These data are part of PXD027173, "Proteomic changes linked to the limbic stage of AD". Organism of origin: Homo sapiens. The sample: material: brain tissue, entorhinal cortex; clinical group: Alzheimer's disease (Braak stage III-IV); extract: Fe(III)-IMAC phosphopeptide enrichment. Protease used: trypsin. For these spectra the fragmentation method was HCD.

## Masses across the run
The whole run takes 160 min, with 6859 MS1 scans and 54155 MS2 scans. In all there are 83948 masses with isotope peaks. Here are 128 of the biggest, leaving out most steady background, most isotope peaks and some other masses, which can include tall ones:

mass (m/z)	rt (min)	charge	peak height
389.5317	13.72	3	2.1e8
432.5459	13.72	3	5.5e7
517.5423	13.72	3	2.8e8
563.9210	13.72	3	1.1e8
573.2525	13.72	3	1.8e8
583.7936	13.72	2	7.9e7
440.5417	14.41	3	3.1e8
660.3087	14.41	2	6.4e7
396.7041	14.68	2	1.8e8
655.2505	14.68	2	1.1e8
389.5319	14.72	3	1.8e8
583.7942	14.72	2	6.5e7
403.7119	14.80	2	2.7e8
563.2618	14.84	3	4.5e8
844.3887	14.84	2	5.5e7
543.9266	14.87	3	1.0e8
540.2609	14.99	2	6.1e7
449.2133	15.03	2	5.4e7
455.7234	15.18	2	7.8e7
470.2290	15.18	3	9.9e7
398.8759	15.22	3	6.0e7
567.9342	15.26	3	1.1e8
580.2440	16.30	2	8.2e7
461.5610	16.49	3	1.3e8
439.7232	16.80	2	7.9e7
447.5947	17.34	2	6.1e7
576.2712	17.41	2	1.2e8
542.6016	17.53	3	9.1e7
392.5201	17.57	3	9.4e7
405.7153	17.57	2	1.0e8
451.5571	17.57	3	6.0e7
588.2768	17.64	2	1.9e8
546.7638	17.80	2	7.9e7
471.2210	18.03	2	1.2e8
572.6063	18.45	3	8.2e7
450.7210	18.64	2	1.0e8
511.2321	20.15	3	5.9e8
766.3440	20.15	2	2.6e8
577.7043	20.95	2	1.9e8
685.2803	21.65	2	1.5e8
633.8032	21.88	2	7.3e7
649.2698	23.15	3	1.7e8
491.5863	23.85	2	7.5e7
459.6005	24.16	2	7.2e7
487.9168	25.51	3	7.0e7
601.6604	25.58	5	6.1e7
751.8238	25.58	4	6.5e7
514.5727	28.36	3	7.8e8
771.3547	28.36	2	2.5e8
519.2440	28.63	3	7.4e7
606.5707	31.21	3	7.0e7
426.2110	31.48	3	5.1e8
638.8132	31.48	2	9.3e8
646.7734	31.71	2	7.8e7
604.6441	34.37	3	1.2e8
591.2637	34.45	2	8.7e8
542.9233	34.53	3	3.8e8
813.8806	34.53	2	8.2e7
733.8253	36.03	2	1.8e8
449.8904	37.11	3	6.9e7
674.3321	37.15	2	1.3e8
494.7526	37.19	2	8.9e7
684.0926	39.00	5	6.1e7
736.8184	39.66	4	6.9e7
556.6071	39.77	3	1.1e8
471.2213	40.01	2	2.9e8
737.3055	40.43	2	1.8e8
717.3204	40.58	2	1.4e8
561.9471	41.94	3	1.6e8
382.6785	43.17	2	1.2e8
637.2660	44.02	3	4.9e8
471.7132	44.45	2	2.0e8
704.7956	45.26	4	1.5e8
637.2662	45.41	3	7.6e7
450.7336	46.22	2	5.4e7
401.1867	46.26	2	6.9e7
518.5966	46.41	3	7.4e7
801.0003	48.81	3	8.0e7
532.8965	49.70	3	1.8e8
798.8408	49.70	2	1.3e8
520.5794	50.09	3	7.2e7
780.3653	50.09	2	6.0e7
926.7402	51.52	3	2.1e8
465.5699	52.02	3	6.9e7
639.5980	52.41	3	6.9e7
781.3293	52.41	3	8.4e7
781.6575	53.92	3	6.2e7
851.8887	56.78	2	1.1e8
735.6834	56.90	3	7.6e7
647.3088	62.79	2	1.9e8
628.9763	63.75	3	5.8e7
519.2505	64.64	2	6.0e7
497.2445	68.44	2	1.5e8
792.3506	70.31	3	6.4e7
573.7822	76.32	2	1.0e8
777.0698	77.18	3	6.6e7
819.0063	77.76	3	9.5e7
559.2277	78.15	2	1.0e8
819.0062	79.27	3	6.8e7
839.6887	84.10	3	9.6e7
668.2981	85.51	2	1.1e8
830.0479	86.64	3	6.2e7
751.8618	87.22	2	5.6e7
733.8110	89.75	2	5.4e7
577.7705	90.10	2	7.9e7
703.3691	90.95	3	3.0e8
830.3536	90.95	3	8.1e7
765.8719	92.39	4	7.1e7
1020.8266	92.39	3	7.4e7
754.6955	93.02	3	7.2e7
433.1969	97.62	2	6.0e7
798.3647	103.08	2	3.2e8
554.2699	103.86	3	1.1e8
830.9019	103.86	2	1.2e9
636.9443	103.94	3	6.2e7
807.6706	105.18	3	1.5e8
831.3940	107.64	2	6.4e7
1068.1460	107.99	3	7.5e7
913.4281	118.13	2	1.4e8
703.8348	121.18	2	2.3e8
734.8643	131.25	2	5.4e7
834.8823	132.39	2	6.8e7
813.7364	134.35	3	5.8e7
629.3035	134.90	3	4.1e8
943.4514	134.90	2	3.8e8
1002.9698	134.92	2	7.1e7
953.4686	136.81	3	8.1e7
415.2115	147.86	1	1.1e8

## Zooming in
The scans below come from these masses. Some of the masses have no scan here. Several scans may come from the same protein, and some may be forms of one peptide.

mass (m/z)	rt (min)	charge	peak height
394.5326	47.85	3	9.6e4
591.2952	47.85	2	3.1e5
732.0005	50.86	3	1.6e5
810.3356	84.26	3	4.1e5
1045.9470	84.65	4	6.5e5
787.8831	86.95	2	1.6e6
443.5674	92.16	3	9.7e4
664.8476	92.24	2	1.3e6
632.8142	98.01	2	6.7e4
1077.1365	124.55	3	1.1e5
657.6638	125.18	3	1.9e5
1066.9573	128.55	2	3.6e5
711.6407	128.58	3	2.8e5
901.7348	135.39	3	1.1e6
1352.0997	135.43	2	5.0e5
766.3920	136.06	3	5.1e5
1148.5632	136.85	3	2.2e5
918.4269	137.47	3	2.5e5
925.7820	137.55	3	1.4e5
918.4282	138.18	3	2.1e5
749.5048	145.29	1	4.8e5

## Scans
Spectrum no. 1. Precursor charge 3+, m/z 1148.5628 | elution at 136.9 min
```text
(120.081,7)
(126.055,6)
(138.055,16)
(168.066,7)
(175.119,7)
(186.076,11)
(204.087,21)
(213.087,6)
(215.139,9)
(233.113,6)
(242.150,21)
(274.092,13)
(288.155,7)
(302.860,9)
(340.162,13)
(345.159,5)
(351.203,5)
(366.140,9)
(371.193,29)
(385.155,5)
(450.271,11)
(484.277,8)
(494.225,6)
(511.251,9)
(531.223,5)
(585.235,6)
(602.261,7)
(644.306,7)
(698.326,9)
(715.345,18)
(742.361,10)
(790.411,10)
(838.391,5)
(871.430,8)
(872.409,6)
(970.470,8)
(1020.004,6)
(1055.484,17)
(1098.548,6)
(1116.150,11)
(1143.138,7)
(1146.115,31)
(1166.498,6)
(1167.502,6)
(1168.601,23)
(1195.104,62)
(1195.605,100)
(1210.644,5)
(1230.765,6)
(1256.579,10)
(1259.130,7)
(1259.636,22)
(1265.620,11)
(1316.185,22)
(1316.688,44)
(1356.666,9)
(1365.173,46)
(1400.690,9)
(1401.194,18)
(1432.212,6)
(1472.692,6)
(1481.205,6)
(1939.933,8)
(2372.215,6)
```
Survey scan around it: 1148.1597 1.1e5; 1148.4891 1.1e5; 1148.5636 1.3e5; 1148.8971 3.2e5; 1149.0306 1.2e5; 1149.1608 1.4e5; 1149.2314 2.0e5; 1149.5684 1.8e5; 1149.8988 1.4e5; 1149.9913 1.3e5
Interpreted peaks: 175.119 y1 +R | 871.430 y7 | 1168.601 y10 +PSL | 872.409 y15^2 | 1939.933 y17 +PV | 970.470 y17^2 | 1020.004 y18^2 +V | 1195.104 y22^2 | 1259.130 y24^2 +GA | 1365.173 y26^2 +PD | 1400.690 y27^2 +A | 242.150 b2 +LQ | 371.193 b3 +E | 484.277 b4 +L | 644.306 b5 +C(cam) | 715.345 b6 +A | 1055.484 b10 | 1146.115 y22-98^2 | 1316.185 y26-98^2 | 1356.666 y26-17^2 | 213.087 int PD | 345.159 int LC(cam)A | 351.203 int PPGV | 450.271 int PPGVV | 531.223 int QELC(cam) | 120.081 immonium F | 1195.605 y22^2 M+1 | 1316.688 y26-98^2 M+1 | 1401.194 y27^2 M+1
Match: LQELC(cam)APDGAPPGVVPVLSAHS(ph)PSLGSEYFIR
Match probability: 0.70
Could also be: LQELC(cam)APDGAPPGVVPVLS(ph)AHSPSLGSEYFIR (prob. 0.20)
The fragments leave the site open.

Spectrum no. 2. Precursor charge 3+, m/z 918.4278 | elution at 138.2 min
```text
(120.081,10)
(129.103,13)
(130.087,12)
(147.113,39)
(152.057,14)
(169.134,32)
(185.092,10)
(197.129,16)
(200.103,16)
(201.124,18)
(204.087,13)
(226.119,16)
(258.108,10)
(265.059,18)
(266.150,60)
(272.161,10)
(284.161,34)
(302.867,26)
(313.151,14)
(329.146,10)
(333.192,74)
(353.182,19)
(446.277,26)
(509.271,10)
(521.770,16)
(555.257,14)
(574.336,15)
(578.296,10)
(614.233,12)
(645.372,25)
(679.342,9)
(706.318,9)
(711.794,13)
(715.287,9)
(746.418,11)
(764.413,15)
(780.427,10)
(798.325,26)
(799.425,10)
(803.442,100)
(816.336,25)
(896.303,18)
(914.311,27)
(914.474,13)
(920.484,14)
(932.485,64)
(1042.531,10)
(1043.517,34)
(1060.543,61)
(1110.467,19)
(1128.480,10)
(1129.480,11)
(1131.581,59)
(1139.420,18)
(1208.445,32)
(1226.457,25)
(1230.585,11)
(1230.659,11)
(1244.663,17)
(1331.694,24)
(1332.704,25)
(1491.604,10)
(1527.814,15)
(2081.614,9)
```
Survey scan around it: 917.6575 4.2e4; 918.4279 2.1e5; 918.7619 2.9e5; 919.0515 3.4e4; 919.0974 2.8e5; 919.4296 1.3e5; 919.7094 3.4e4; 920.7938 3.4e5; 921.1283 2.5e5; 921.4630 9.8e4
Interpreted peaks: 147.113 y1 +K | 333.192 y2 +W | 446.277 y3 +I | 574.336 y4 +Q | 645.372 y5 +A | 746.418 y6 +T | 803.442 y7 +G | 932.485 y8 +E | 1060.543 y9 +Q | 1131.581 y10 +A | 1244.663 y11 +L | 1331.694 y12 +S | 1527.814 y14 +PV | 764.413 y14^2 | 920.484 y17^2 +PQS | 185.092 b2 +SP | 914.311 b8 | 1139.420 b10 +PQ | 1226.457 b11 +S | 129.103 y1-18 | 130.087 y1-17 | 914.474 y8-18 | 1042.531 y9-18 | 1043.517 y9-17 | 521.770 y9-18^2 | 555.257 b6-98 | 715.287 b7-98 | 816.336 b8-98 | 896.303 b8-18 | 1128.480 b11-98 | 1208.445 b11-18 | 1491.604 b14-18 | 169.134 int PV-28 | 197.129 int PV | 200.103 int AQ | 201.124 int SL | 226.119 int PQ | 258.108 int QE | 265.059 int PS(ph) | 266.150 int SPV-18 | 272.161 int SLA | 284.161 int SPV | 313.151 int PQS | 329.146 int AQE | 509.271 int PQSPV | 120.081 immonium F | 1129.480 b11-98 M+1 | 1332.704 y12 M+1
Match: SPS(ph)GPFC(cam)TPQSPVSLAQEGTAQIWK
Match probability: 0.50
Could also be: SPSGPFC(cam)T(ph)PQSPVSLAQEGTAQIWK (prob. 0.30); S(ph)PSGPFC(cam)TPQSPVSLAQEGTAQIWK (prob. 0.20)
The fragments leave the site open.

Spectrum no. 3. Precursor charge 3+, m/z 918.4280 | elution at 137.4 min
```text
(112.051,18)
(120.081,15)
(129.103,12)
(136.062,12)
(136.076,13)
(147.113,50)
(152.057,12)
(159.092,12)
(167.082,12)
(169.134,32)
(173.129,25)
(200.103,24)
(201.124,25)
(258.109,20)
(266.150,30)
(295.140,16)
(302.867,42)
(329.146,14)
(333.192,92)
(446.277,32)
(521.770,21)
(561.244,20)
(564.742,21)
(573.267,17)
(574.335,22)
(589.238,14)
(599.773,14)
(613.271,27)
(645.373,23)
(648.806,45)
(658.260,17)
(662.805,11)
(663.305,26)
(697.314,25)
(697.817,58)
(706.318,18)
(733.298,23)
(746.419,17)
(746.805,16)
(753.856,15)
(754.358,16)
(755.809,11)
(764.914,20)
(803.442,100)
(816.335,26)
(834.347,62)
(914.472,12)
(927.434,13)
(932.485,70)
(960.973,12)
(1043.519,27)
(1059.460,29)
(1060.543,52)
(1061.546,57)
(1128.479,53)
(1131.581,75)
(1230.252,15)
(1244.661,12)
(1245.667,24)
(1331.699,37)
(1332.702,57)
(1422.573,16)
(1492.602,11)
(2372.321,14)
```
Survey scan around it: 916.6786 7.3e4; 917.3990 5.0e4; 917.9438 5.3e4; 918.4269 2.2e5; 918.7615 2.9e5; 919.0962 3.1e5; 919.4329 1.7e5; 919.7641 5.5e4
Interpreted peaks: 147.113 y1 +K | 333.192 y2 +W | 446.277 y3 +I | 574.335 y4 +Q | 645.373 y5 +A | 746.419 y6 +T | 803.442 y7 +G | 932.485 y8 +E | 1060.543 y9 +Q | 1131.581 y10 +A | 1244.661 y11 +L | 1331.699 y12 +S | 329.146 b4 | 573.267 b6 +PF | 733.298 b7 +C(cam) | 834.347 b8 +T | 1059.460 b10 +PQ | 1422.573 b13 +S(ph)PV | 129.103 y1-18 | 914.472 y8-18 | 1043.519 y9-17 | 521.770 y9-18^2 | 167.082 b2-18 | 816.335 b8-18 | 1128.479 b11-98 | 173.129 int SL-28 | 200.103 int AQ | 201.124 int SL | 258.109 int QE | 589.238 int PQS(ph)PV | 120.081 immonium F | 159.092 immonium W | 1061.546 y9 M+1 | 1332.702 y12 M+1
Match: SPSGPFC(cam)TPQS(ph)PVSLAQEGTAQIWK
Match probability: 0.98

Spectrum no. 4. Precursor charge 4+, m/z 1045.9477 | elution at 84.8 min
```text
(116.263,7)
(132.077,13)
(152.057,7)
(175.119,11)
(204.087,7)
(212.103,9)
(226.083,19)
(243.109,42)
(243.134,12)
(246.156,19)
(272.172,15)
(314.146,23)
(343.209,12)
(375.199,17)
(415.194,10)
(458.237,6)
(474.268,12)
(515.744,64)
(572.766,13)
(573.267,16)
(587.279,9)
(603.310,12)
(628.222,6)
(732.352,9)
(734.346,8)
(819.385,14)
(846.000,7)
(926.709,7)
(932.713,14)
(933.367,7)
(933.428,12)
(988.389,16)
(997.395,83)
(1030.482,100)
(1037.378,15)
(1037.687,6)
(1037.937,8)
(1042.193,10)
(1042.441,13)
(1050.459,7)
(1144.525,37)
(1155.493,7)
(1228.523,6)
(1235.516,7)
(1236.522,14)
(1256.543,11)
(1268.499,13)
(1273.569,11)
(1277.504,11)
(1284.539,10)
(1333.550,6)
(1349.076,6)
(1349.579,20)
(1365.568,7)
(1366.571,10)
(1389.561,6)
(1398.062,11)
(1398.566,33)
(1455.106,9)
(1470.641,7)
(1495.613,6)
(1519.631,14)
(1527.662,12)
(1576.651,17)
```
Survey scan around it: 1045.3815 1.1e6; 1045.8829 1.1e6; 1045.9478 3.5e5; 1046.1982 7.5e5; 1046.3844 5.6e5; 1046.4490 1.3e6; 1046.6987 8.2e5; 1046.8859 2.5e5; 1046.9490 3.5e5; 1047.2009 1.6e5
Interpreted peaks: 175.119 y1 +R | 246.156 y2 +A | 375.199 y3 +E | 474.268 y4 +V | 603.310 y5 +E | 732.352 y6 +E | 819.385 y7 +S | 933.428 y8 +N | 1030.482 y9 +P | 515.744 y9^2 | 1144.525 y10 +N | 572.766 y10^2 | 1273.569 y11 +E | 243.109 b2 +NQ | 314.146 b3 +A | 415.194 b4 +T | 573.267 b6 +SA | 1333.550 b24^2 | 1398.062 b25^2 +E | 1256.543 y11-17 | 226.083 b2-17 | 1349.076 b25-98^2 | 1389.561 b25-17^2 | 212.103 int NP | 243.134 int IE | 1398.566 b25^2 M+1
Match: NQATSATSEKDNDDDQS(ph)DKGTYTIELENPNSEEVEAR
Match probability: 0.25
Could also be: NQATSATS(ph)EKDNDDDQSDKGTYTIELENPNSEEVEAR (prob. 0.25); NQATSATSEKDNDDDQSDKGT(ph)YTIELENPNSEEVEAR (prob. 0.10); NQATSAT(ph)SEKDNDDDQSDKGTYTIELENPNSEEVEAR (prob. 0.10)
The fragments leave the site open.

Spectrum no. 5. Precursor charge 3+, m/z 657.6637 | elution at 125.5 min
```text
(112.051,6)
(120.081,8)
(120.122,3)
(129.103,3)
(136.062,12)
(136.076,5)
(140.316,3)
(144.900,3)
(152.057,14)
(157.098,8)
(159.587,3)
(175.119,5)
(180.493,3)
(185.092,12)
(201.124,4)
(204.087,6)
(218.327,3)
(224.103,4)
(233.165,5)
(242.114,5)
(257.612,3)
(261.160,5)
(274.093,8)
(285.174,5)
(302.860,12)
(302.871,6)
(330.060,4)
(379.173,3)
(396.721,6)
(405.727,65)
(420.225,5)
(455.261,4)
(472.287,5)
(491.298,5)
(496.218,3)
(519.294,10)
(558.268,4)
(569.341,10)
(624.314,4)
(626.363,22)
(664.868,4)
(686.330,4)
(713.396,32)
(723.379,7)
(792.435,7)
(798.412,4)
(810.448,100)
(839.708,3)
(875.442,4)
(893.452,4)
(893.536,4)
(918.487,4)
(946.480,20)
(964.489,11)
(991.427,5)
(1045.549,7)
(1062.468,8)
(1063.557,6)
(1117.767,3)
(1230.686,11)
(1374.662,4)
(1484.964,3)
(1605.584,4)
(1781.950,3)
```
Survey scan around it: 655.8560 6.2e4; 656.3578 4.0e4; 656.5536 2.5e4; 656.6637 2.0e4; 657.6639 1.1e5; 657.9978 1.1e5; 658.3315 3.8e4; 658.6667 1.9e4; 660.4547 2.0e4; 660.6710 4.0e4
Interpreted peaks: 175.119 y1 +R | 472.287 y4 +PLS | 569.341 y5 +P | 285.174 y5^2 | 626.363 y6 +G | 713.396 y7 +S | 810.448 y8 +P | 405.727 y8^2 | 455.261 y9^2 +V | 519.294 y11^2 +GA | 664.868 y14^2 +PPP | 261.160 b2 +LF | 991.427 b10 | 1062.468 b11 +A | 792.435 y8-18 | 396.721 y8-18^2 | 893.452 b10-98 | 964.489 b11-98 | 1063.557 b12-98 | 233.165 a2 | 157.098 int PS-28 | 185.092 int PS | 201.124 int LS | 224.103 int PSG-18 | 242.114 int PSG | 420.225 int PPPGA | 120.081 immonium F
Match: LFGASS(ph)PPPGAVPSGPPLSR
Match probability: 0.75
Could also be: LFGAS(ph)SPPPGAVPSGPPLSR (prob. 0.20)
The fragments leave the site open.

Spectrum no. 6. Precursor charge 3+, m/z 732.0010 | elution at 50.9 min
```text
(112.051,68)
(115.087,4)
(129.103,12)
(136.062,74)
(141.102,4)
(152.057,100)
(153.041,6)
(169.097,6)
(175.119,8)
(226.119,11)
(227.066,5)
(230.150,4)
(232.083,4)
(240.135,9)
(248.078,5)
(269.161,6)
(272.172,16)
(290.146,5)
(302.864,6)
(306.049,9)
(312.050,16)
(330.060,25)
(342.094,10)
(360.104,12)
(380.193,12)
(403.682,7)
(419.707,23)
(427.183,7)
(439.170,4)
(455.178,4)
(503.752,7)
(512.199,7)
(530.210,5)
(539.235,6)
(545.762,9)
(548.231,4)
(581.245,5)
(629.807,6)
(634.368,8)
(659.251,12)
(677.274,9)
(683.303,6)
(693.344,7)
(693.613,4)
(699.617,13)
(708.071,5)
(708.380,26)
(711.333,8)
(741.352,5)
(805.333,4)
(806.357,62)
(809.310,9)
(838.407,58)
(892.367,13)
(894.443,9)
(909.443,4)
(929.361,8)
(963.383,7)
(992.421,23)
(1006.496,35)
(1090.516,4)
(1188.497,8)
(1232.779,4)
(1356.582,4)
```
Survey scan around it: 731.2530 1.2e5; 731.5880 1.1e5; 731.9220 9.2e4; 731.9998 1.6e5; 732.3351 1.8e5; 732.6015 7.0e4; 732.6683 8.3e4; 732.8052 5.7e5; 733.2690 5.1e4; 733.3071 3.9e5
Interpreted peaks: 175.119 y1 +R | 741.352 y7 | 838.407 y8 +P | 419.707 y8^2 | 909.443 y9 +A | 1006.496 y10 +P | 503.752 y10^2 | 693.344 y14^2 | 230.150 b2 +TK | 809.310 b7 | 963.383 b9 +PG | 1188.497 b11 +PQ | 1356.582 b13 +PA | 711.333 b7-98 | 1090.516 b11-98 | 545.762 b11-98^2 | 629.807 b13-98^2 | 380.193 int PGPQ
Match: TKEGS(ph)PEPGPQPAPSSASAYR
Match probability: 0.75
Could also be: T(ph)KEGSPEPGPQPAPSSASAYR (prob. 0.15)
The fragments leave the site open.

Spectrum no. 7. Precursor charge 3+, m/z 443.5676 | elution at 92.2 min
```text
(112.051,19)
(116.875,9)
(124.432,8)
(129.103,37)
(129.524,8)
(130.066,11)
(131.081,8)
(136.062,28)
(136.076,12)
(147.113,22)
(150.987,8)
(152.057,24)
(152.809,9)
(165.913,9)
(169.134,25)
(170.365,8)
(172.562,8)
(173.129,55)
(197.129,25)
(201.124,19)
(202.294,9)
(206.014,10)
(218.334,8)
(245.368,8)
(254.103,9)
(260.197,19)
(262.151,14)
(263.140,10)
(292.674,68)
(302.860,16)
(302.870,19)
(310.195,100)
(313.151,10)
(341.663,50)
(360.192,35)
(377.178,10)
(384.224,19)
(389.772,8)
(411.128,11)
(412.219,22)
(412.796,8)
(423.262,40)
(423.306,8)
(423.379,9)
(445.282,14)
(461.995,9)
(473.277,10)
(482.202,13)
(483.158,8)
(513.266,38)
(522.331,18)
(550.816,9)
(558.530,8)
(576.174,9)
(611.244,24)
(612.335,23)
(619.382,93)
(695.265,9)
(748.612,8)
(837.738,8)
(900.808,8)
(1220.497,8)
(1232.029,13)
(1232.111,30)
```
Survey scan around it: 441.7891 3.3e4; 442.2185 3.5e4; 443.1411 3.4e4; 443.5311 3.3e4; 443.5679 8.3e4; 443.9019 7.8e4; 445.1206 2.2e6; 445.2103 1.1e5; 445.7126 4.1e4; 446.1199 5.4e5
Interpreted peaks: 147.113 y1 +K | 260.197 y2 +L | 423.262 y3 +Y | 522.331 y4 +V | 619.382 y5 +P | 310.195 y5^2 | 201.124 b2 +SI | 611.244 b5 +KS(ph)D | 129.103 y1-18 | 513.266 b5-98 | 612.335 b6-98 | 173.129 a2 | 360.192 int PVY | 411.128 int KS(ph)D | 473.277 int PVYL | 136.076 immonium Y
Match: SIKS(ph)DVPVYLK
Match probability: 0.90
Could also be: S(ph)IKSDVPVYLK (prob. 0.05)
The fragments leave the site open.

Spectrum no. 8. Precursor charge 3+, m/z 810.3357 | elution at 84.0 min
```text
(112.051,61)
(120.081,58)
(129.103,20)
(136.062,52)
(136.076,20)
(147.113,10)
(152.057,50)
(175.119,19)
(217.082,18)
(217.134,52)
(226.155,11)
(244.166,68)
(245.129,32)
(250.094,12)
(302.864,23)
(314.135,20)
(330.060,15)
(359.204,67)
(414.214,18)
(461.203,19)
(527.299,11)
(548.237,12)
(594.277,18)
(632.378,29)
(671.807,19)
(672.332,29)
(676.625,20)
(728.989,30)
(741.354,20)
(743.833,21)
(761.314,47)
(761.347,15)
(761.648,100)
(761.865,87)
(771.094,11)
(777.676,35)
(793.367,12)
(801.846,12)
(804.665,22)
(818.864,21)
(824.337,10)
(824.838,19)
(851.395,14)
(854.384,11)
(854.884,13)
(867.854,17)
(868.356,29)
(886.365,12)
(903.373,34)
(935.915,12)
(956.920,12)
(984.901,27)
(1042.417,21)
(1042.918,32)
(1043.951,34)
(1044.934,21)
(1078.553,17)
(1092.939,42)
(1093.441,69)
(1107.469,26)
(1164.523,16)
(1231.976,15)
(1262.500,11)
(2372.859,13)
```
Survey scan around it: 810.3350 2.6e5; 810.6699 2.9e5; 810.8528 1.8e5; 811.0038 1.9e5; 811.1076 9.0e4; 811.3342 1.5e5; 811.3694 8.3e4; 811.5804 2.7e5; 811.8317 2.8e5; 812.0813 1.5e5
Interpreted peaks: 147.113 y1 +K | 244.166 y2 +P | 824.337 y14^2 | 867.854 y15^2 +S | 903.373 y16^2 +A | 984.901 y17^2 +Y | 1042.417 y18^2 +D | 1092.939 y19^2 +T | 761.314 y20^3 +P | 245.129 b2 +FP | 461.203 b4 +TD | 129.103 y1-18 | 226.155 y2-18 | 818.864 y15-98^2 | 854.384 y16-98^2 | 935.915 y17-98^2 | 1043.951 y19-98^2 | 217.134 a2 | 777.676 parent-98^3 | 804.665 parent-17^3 | 314.135 int PTD | 548.237 int PTDYA | 120.081 immonium F | 136.076 immonium Y | 761.648 y20^3 M+1 | 824.838 y14^2 M+1 | 854.884 y16-98^2 M+1 | 868.356 y15^2 M+1 | 1042.918 y18^2 M+1 | 1093.441 y19^2 M+1
Match: FPTDYASTSEDEFGSNRNS(ph)PK
Match probability: 0.65
Could also be: FPTDYASTSEDEFGS(ph)NRNSPK (prob. 0.15)
The fragments leave the site open.

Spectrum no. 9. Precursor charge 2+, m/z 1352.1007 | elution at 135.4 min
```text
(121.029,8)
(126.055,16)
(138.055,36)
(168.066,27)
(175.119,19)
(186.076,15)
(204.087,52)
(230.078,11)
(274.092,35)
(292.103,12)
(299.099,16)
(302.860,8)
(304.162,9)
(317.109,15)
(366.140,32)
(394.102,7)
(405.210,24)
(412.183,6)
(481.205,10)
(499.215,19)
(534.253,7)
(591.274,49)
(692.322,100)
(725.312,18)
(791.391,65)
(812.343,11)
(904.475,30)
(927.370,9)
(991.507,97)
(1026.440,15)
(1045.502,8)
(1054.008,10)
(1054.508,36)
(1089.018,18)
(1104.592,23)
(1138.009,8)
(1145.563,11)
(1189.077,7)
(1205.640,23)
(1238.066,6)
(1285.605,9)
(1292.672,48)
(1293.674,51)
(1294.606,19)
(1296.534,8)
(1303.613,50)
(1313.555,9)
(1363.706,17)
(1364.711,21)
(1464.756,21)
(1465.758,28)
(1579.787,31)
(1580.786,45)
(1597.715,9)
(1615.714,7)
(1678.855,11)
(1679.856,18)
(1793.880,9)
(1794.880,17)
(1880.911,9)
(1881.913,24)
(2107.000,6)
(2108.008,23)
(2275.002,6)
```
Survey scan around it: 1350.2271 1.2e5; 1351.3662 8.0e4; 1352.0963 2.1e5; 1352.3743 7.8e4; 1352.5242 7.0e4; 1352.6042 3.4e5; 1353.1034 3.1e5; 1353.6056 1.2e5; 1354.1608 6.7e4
Interpreted peaks: 175.119 y1 +R | 304.162 y2 +E | 405.210 y3 +T | 534.253 y4 +E | 591.274 y5 +G | 692.322 y6 +T | 791.391 y7 +V | 904.475 y8 +L | 991.507 y9 +S | 1104.592 y10 +I | 1205.640 y11 +T | 1292.672 y12 +S | 1363.706 y13 +A | 1464.756 y14 +T | 1579.787 y15 +D | 1678.855 y16 +V | 1793.880 y17 +D | 1880.911 y18 +S | 2107.000 y20 +PE | 1054.008 y20^2 | 230.078 b2 +DN | 317.109 b3 +S | 1045.502 y20-17^2 | 299.099 b3-18 | 412.183 b4-18 | 499.215 b5-98 | 725.312 b7-98 | 812.343 b8-98 | 927.370 b9-98 | 1026.440 b10-98 | 1313.555 b13-98 | 394.102 int S(ph)PE | 1293.674 y12 M+1 | 1364.711 y13 M+1 | 1465.758 y14 M+1 | 1580.786 y15 M+1 | 1679.856 y16 M+1 | 1794.880 y17 M+1
Match: DNSIS(ph)PESDVDTASTISLVTGETER
Match probability: 0.98

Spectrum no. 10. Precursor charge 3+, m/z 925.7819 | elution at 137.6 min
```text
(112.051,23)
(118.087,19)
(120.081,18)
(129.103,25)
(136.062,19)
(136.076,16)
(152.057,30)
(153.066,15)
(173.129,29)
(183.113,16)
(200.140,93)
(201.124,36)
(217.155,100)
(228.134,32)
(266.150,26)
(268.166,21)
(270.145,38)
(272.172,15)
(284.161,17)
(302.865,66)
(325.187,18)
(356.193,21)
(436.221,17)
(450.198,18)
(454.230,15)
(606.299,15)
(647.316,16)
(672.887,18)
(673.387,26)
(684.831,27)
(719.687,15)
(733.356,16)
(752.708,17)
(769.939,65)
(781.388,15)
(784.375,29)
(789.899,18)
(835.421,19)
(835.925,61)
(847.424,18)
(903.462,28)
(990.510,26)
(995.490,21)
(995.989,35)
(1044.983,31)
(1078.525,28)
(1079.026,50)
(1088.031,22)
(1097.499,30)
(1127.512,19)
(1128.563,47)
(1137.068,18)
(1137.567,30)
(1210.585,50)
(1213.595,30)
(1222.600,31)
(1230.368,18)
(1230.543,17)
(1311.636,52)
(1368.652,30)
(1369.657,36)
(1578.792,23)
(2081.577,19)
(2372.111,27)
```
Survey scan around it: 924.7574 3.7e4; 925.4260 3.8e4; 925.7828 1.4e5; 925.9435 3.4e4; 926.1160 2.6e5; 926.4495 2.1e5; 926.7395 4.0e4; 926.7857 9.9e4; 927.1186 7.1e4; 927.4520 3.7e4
Interpreted peaks: 118.087 y1 +V | 217.155 y2 +V | 228.134 b2 +NL | 356.193 b3 +Q | 647.316 b5 +QY | 784.375 b6 +H | 1097.499 b9 +PTD | 1210.585 b10 +I | 1311.636 b11 +T | 1368.652 b12 +G | 684.831 b12^2 | 733.356 b13^2 +P | 1578.792 b14 +L | 789.899 b14^2 | 903.462 b16^2 +NL | 781.388 b14-17^2 | 995.490 b18-18^2 | 1127.512 b20-18^2 | 1137.068 b21-98^2 | 200.140 a2 | 268.166 int GPL | 325.187 int PLN | 136.076 immonium Y | 995.989 b18-18^2 M+1 | 1137.567 b21-98^2 M+1 | 1369.657 b12 M+1
Match: NLQQYHPTDITGPLNLSDPS(ph)VSTVV
Match probability: 0.45
Could also be: NLQQYHPTDITGPLNLS(ph)DPSVSTVV (prob. 0.45); NLQQYHPTDITGPLNLSDPSVS(ph)TVV (prob. 0.10)
The fragments leave the site open.

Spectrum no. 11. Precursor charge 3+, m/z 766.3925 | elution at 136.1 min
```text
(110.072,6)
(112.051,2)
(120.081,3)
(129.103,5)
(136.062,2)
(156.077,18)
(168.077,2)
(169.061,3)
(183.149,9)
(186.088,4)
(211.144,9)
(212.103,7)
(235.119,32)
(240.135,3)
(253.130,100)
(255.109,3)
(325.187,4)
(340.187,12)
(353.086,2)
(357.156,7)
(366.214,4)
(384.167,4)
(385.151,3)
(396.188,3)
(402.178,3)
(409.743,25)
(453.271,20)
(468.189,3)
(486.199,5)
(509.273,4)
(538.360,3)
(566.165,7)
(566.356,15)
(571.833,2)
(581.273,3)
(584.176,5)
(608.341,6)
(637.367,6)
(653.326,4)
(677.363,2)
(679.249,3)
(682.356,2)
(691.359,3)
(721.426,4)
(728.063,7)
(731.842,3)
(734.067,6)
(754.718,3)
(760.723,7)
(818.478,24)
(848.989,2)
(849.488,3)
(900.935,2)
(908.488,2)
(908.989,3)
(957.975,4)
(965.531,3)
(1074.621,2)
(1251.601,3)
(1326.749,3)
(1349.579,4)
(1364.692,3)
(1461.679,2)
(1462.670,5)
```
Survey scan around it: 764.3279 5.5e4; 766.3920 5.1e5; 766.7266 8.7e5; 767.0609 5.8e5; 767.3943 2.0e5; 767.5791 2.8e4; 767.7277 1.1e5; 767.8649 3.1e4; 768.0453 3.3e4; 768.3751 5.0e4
Interpreted peaks: 156.077 y1 +H | 253.130 y2 +P | 366.214 y3 +I | 608.341 y5 +EL | 721.426 y6 +I | 818.478 y7 +P | 409.743 y7^2 | 571.833 y10^2 +PNI | 1326.749 y12 +PS | 848.989 y15^2 +IEK | 186.088 b2 +QG | 353.086 b3 +S(ph) | 235.119 y2-18 | 168.077 b2-18 | 169.061 b2-17 | 255.109 b3-98 | 402.178 b4-98 | 584.176 b5-17 | 1349.579 b12-17 | 1461.679 b13-18 | 1462.670 b13-17 | 691.359 b13-98^2 | 731.842 b13-17^2 | 900.935 b16-18^2 | 957.975 b17-17^2 | 760.723 parent-17^3 | 183.149 int IP-28 | 211.144 int IP | 212.103 int PN | 325.187 int PNI | 340.187 int PIE | 396.188 int PSPN | 453.271 int IPIE | 509.273 int PSPNI | 566.356 int PIELI | 110.072 immonium H | 120.081 immonium F | 849.488 y15^2 M+1
Match: QGS(ph)FTIEKPSPNIPIELIPH
Match probability: 0.98

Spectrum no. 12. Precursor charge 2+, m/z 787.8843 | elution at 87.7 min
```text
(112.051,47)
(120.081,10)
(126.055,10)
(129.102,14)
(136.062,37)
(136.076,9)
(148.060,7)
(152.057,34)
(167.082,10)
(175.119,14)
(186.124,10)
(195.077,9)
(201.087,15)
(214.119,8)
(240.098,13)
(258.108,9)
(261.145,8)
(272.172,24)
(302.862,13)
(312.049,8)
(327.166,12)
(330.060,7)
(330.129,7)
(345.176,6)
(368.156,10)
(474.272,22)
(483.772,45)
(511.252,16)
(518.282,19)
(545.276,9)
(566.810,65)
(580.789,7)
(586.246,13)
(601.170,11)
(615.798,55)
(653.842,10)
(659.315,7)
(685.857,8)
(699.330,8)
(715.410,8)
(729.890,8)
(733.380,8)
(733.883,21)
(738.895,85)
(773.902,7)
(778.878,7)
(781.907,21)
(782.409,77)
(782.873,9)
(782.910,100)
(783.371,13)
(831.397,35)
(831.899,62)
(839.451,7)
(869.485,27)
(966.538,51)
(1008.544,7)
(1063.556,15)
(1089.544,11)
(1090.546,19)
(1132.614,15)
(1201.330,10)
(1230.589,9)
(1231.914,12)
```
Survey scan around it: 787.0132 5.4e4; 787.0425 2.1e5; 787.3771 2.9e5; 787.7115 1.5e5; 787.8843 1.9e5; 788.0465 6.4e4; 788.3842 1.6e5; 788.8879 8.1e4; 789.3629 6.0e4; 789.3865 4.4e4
Interpreted peaks: 175.119 y1 +R | 272.172 y2 +P | 715.410 y7 | 869.485 y9 +PG | 966.538 y10 +P | 483.772 y10^2 | 1230.589 y12 +PS(ph) | 615.798 y12^2 | 659.315 y13^2 +S | 345.176 b4 | 518.282 y11-98^2 | 1132.614 y12-98 | 566.810 y12-98^2 | 653.842 y14-98^2 | 327.166 b4-18 | 511.252 b6-98 | 738.895 parent-98^2 | 778.878 parent-18^2 | 214.119 int GGV
Match: LGSSPS(ph)PPGGVSSLPR
Match probability: 0.99

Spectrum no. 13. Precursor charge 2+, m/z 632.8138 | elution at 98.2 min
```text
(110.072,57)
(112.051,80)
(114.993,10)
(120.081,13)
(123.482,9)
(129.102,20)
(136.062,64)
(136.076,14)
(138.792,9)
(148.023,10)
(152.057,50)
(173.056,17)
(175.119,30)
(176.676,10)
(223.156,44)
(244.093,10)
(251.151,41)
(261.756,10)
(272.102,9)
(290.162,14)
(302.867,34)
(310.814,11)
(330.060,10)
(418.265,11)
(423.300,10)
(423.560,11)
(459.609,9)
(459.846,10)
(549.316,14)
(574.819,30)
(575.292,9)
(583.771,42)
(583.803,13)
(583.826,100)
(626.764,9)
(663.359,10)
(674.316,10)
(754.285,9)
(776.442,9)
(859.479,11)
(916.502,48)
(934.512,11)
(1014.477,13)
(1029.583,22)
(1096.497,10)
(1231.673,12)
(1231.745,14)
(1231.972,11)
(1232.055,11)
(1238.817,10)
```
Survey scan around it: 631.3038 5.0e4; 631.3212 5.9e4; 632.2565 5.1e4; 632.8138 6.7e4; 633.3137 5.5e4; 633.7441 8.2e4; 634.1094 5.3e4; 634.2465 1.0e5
Interpreted peaks: 175.119 y1 +R | 549.316 y5 | 663.359 y6 +N | 776.442 y7 +L | 1014.477 y9 +GT(ph) | 251.151 b2 +HL | 859.479 y8-98 | 916.502 y9-98 | 1029.583 y10-98 | 290.162 b3-18 | 223.156 a2 | 583.826 parent-98^2 | 110.072 immonium H | 120.081 immonium F
Match: HLGT(ph)LNFGGIR
Match probability: 0.99

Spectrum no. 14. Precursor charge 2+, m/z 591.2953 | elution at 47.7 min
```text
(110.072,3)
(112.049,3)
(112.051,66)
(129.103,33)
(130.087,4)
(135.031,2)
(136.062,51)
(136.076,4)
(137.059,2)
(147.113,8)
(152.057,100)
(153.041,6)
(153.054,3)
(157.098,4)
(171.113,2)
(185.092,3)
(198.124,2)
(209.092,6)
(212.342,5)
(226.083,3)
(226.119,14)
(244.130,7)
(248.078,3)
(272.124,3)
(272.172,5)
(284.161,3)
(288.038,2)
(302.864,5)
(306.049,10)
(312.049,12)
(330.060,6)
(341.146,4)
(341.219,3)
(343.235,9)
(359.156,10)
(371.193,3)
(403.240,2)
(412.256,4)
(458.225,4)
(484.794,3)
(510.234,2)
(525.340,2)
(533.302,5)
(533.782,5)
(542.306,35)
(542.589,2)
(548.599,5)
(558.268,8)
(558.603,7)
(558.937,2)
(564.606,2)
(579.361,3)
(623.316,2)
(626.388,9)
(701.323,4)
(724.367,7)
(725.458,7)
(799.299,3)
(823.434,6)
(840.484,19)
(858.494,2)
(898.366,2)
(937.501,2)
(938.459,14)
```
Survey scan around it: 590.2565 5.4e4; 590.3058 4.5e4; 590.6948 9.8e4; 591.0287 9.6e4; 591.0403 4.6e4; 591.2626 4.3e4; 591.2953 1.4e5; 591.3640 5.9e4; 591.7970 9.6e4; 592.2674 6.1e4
Interpreted peaks: 147.113 y1 +K | 343.235 y3 +PV | 510.234 y4 +S(ph) | 623.316 y5 +L | 724.367 y6 +T | 823.434 y7 +V | 938.459 y8 +D | 533.782 y9^2 +K | 244.130 b2 +DK | 359.156 b3 +D | 458.225 b4 +V | 129.103 y1-18 | 130.087 y1-17 | 412.256 y4-98 | 525.340 y5-98 | 626.388 y6-98 | 725.458 y7-98 | 840.484 y8-98 | 484.794 y9-98^2 | 226.119 b2-18 | 341.146 b3-18 | 371.193 b7-98^2 | 937.501 b9-98 | 542.306 parent-98^2
Match: DKDVTLS(ph)PVK
Match probability: 0.99

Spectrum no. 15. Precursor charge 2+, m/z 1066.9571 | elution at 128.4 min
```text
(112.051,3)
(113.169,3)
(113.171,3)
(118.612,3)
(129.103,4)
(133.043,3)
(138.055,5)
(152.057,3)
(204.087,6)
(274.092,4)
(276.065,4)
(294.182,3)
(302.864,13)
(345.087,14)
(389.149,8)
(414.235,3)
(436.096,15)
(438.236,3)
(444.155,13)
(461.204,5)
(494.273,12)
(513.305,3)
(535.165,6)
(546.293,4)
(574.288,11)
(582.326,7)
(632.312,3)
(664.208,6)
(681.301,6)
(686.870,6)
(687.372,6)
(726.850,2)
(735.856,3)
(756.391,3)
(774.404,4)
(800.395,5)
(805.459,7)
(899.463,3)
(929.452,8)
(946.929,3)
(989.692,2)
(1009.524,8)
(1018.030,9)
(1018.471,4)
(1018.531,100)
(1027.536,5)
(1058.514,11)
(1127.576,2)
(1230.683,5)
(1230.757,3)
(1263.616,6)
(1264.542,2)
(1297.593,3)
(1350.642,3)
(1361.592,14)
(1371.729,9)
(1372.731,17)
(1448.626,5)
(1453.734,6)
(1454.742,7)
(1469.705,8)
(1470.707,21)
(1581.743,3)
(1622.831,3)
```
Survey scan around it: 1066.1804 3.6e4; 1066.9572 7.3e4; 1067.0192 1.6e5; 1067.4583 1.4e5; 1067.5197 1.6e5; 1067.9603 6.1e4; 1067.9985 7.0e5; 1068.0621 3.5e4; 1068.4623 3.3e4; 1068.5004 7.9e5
Interpreted peaks: 494.273 y4 | 805.459 y7 +PTL | 1469.705 y13 | 276.065 b2 +DC(cam) | 436.096 b3 +C(cam) | 535.165 b4 +V | 664.208 b5 +E | 1371.729 y13-98 | 726.850 y13-17^2 | 133.043 immonium C(cam)
Match: DC(cam)C(cam)VEPGTELS(ph)PTLPHQL
Match probability: 0.85

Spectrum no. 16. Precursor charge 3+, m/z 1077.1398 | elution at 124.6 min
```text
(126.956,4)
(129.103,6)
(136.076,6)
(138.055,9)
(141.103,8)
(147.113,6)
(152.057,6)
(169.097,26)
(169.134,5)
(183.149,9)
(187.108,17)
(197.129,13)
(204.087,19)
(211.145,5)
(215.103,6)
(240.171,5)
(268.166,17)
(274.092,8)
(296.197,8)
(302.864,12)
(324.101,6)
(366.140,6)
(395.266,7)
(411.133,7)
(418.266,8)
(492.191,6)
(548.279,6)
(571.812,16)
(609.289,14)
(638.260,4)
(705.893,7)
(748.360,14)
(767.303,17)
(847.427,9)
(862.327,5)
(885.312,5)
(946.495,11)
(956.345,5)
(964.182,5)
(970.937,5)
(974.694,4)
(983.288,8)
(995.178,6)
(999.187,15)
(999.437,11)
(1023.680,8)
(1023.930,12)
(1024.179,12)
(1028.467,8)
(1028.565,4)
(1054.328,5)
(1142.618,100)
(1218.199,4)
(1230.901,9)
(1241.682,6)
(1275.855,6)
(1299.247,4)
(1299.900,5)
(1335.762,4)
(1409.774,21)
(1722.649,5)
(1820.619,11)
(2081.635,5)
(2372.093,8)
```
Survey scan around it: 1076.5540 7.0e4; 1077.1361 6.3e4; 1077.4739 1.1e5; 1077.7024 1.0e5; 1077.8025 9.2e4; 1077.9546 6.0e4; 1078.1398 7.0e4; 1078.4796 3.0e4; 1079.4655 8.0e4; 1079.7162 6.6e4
Interpreted peaks: 548.279 y5 | 748.360 y7 +AE | 847.427 y8 +V | 946.495 y9 +V | 1142.618 y11 +PV | 571.812 y11^2 | 1241.682 y12 +V | 1409.774 y14 +PA | 324.101 b2 +C(cam)Y | 411.133 b3 +S | 638.260 b5 +VQ | 767.303 b6 +E | 1820.619 b15 | 492.191 b4-18 | 1722.649 b15-98 | 268.166 int PAV | 296.197 int VPV | 395.266 int VPVV | 136.076 immonium Y
Match: C(cam)YSVQEPS(ph)EDSEEEAPAVPVVVAESQSAR
Match probability: 0.45
Could also be: C(cam)YSVQEPSEDS(ph)EEEAPAVPVVVAESQSAR (prob. 0.45)
The fragments leave the site open.

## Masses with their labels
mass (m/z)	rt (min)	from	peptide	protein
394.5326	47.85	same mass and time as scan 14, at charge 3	DKDVTLS(ph)PVK	BOD1L1
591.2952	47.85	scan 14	DKDVTLS(ph)PVK	BOD1L1
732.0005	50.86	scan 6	TKEGS(ph)PEPGPQPAPSSASAYR (site uncertain)	XKR7
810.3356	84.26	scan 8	FPTDYASTSEDEFGSNRNS(ph)PK (uncertain)	CEP170, if the peptide is right
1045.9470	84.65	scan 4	NQATSATSEKDNDDDQS(ph)DKGTYTIELENPNSEEVEAR (only a guess)	CEP170, if the peptide is right
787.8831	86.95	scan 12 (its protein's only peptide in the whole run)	LGSSPS(ph)PPGGVSSLPR	TMEM74B (rests on one peptide)
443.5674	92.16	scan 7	SIKS(ph)DVPVYLK (site uncertain)	CEP170
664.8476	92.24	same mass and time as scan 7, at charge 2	SIKS(ph)DVPVYLK (site uncertain)	CEP170
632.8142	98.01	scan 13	HLGT(ph)LNFGGIR	ATP6V0A1
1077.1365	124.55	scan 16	C(cam)YSVQEPS(ph)EDSEEEAPAVPVVVAESQSAR (site uncertain)	AATK
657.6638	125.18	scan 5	LFGASS(ph)PPPGAVPSGPPLSR (site uncertain)	TMEM151A
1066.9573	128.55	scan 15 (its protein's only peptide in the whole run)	DC(cam)C(cam)VEPGTELS(ph)PTLPHQL	CAMK1 (rests on one peptide)
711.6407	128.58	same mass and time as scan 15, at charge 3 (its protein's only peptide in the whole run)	DC(cam)C(cam)VEPGTELS(ph)PTLPHQL	CAMK1 (rests on one peptide)
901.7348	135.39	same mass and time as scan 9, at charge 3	DNSIS(ph)PESDVDTASTISLVTGETER	CEP170
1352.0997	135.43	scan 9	DNSIS(ph)PESDVDTASTISLVTGETER	CEP170
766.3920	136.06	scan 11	QGS(ph)FTIEKPSPNIPIELIPH	CEP170
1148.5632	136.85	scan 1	LQELC(cam)APDGAPPGVVPVLSAHS(ph)PSLGSEYFIR (site uncertain)	AATK
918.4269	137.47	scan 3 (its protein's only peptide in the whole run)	SPSGPFC(cam)TPQS(ph)PVSLAQEGTAQIWK	RGS12 (rests on one peptide)
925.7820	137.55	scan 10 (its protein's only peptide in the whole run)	NLQQYHPTDITGPLNLSDPS(ph)VSTVV (site uncertain)	GRIN1 (rests on one peptide)
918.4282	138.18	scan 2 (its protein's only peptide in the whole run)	SPS(ph)GPFC(cam)TPQSPVSLAQEGTAQIWK (site uncertain)	RGS12 (rests on one peptide)
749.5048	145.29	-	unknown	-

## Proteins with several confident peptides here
- Scans 1 and 16: 2 peptides of Serine/threonine-protein kinase LMTK1 (AATK, Q6ZMQ8). These scans cover residues 502-533 and 1177-1205 of its 1374 residues.
- Scans 7, 9 and 11: 3 peptides of Centrosomal protein of 170 kDa (CEP170, Q5SW79). These scans cover residues 356-366, 836-855 and 926-950 of its 1584 residues. Scans 4 and 8 may belong here too.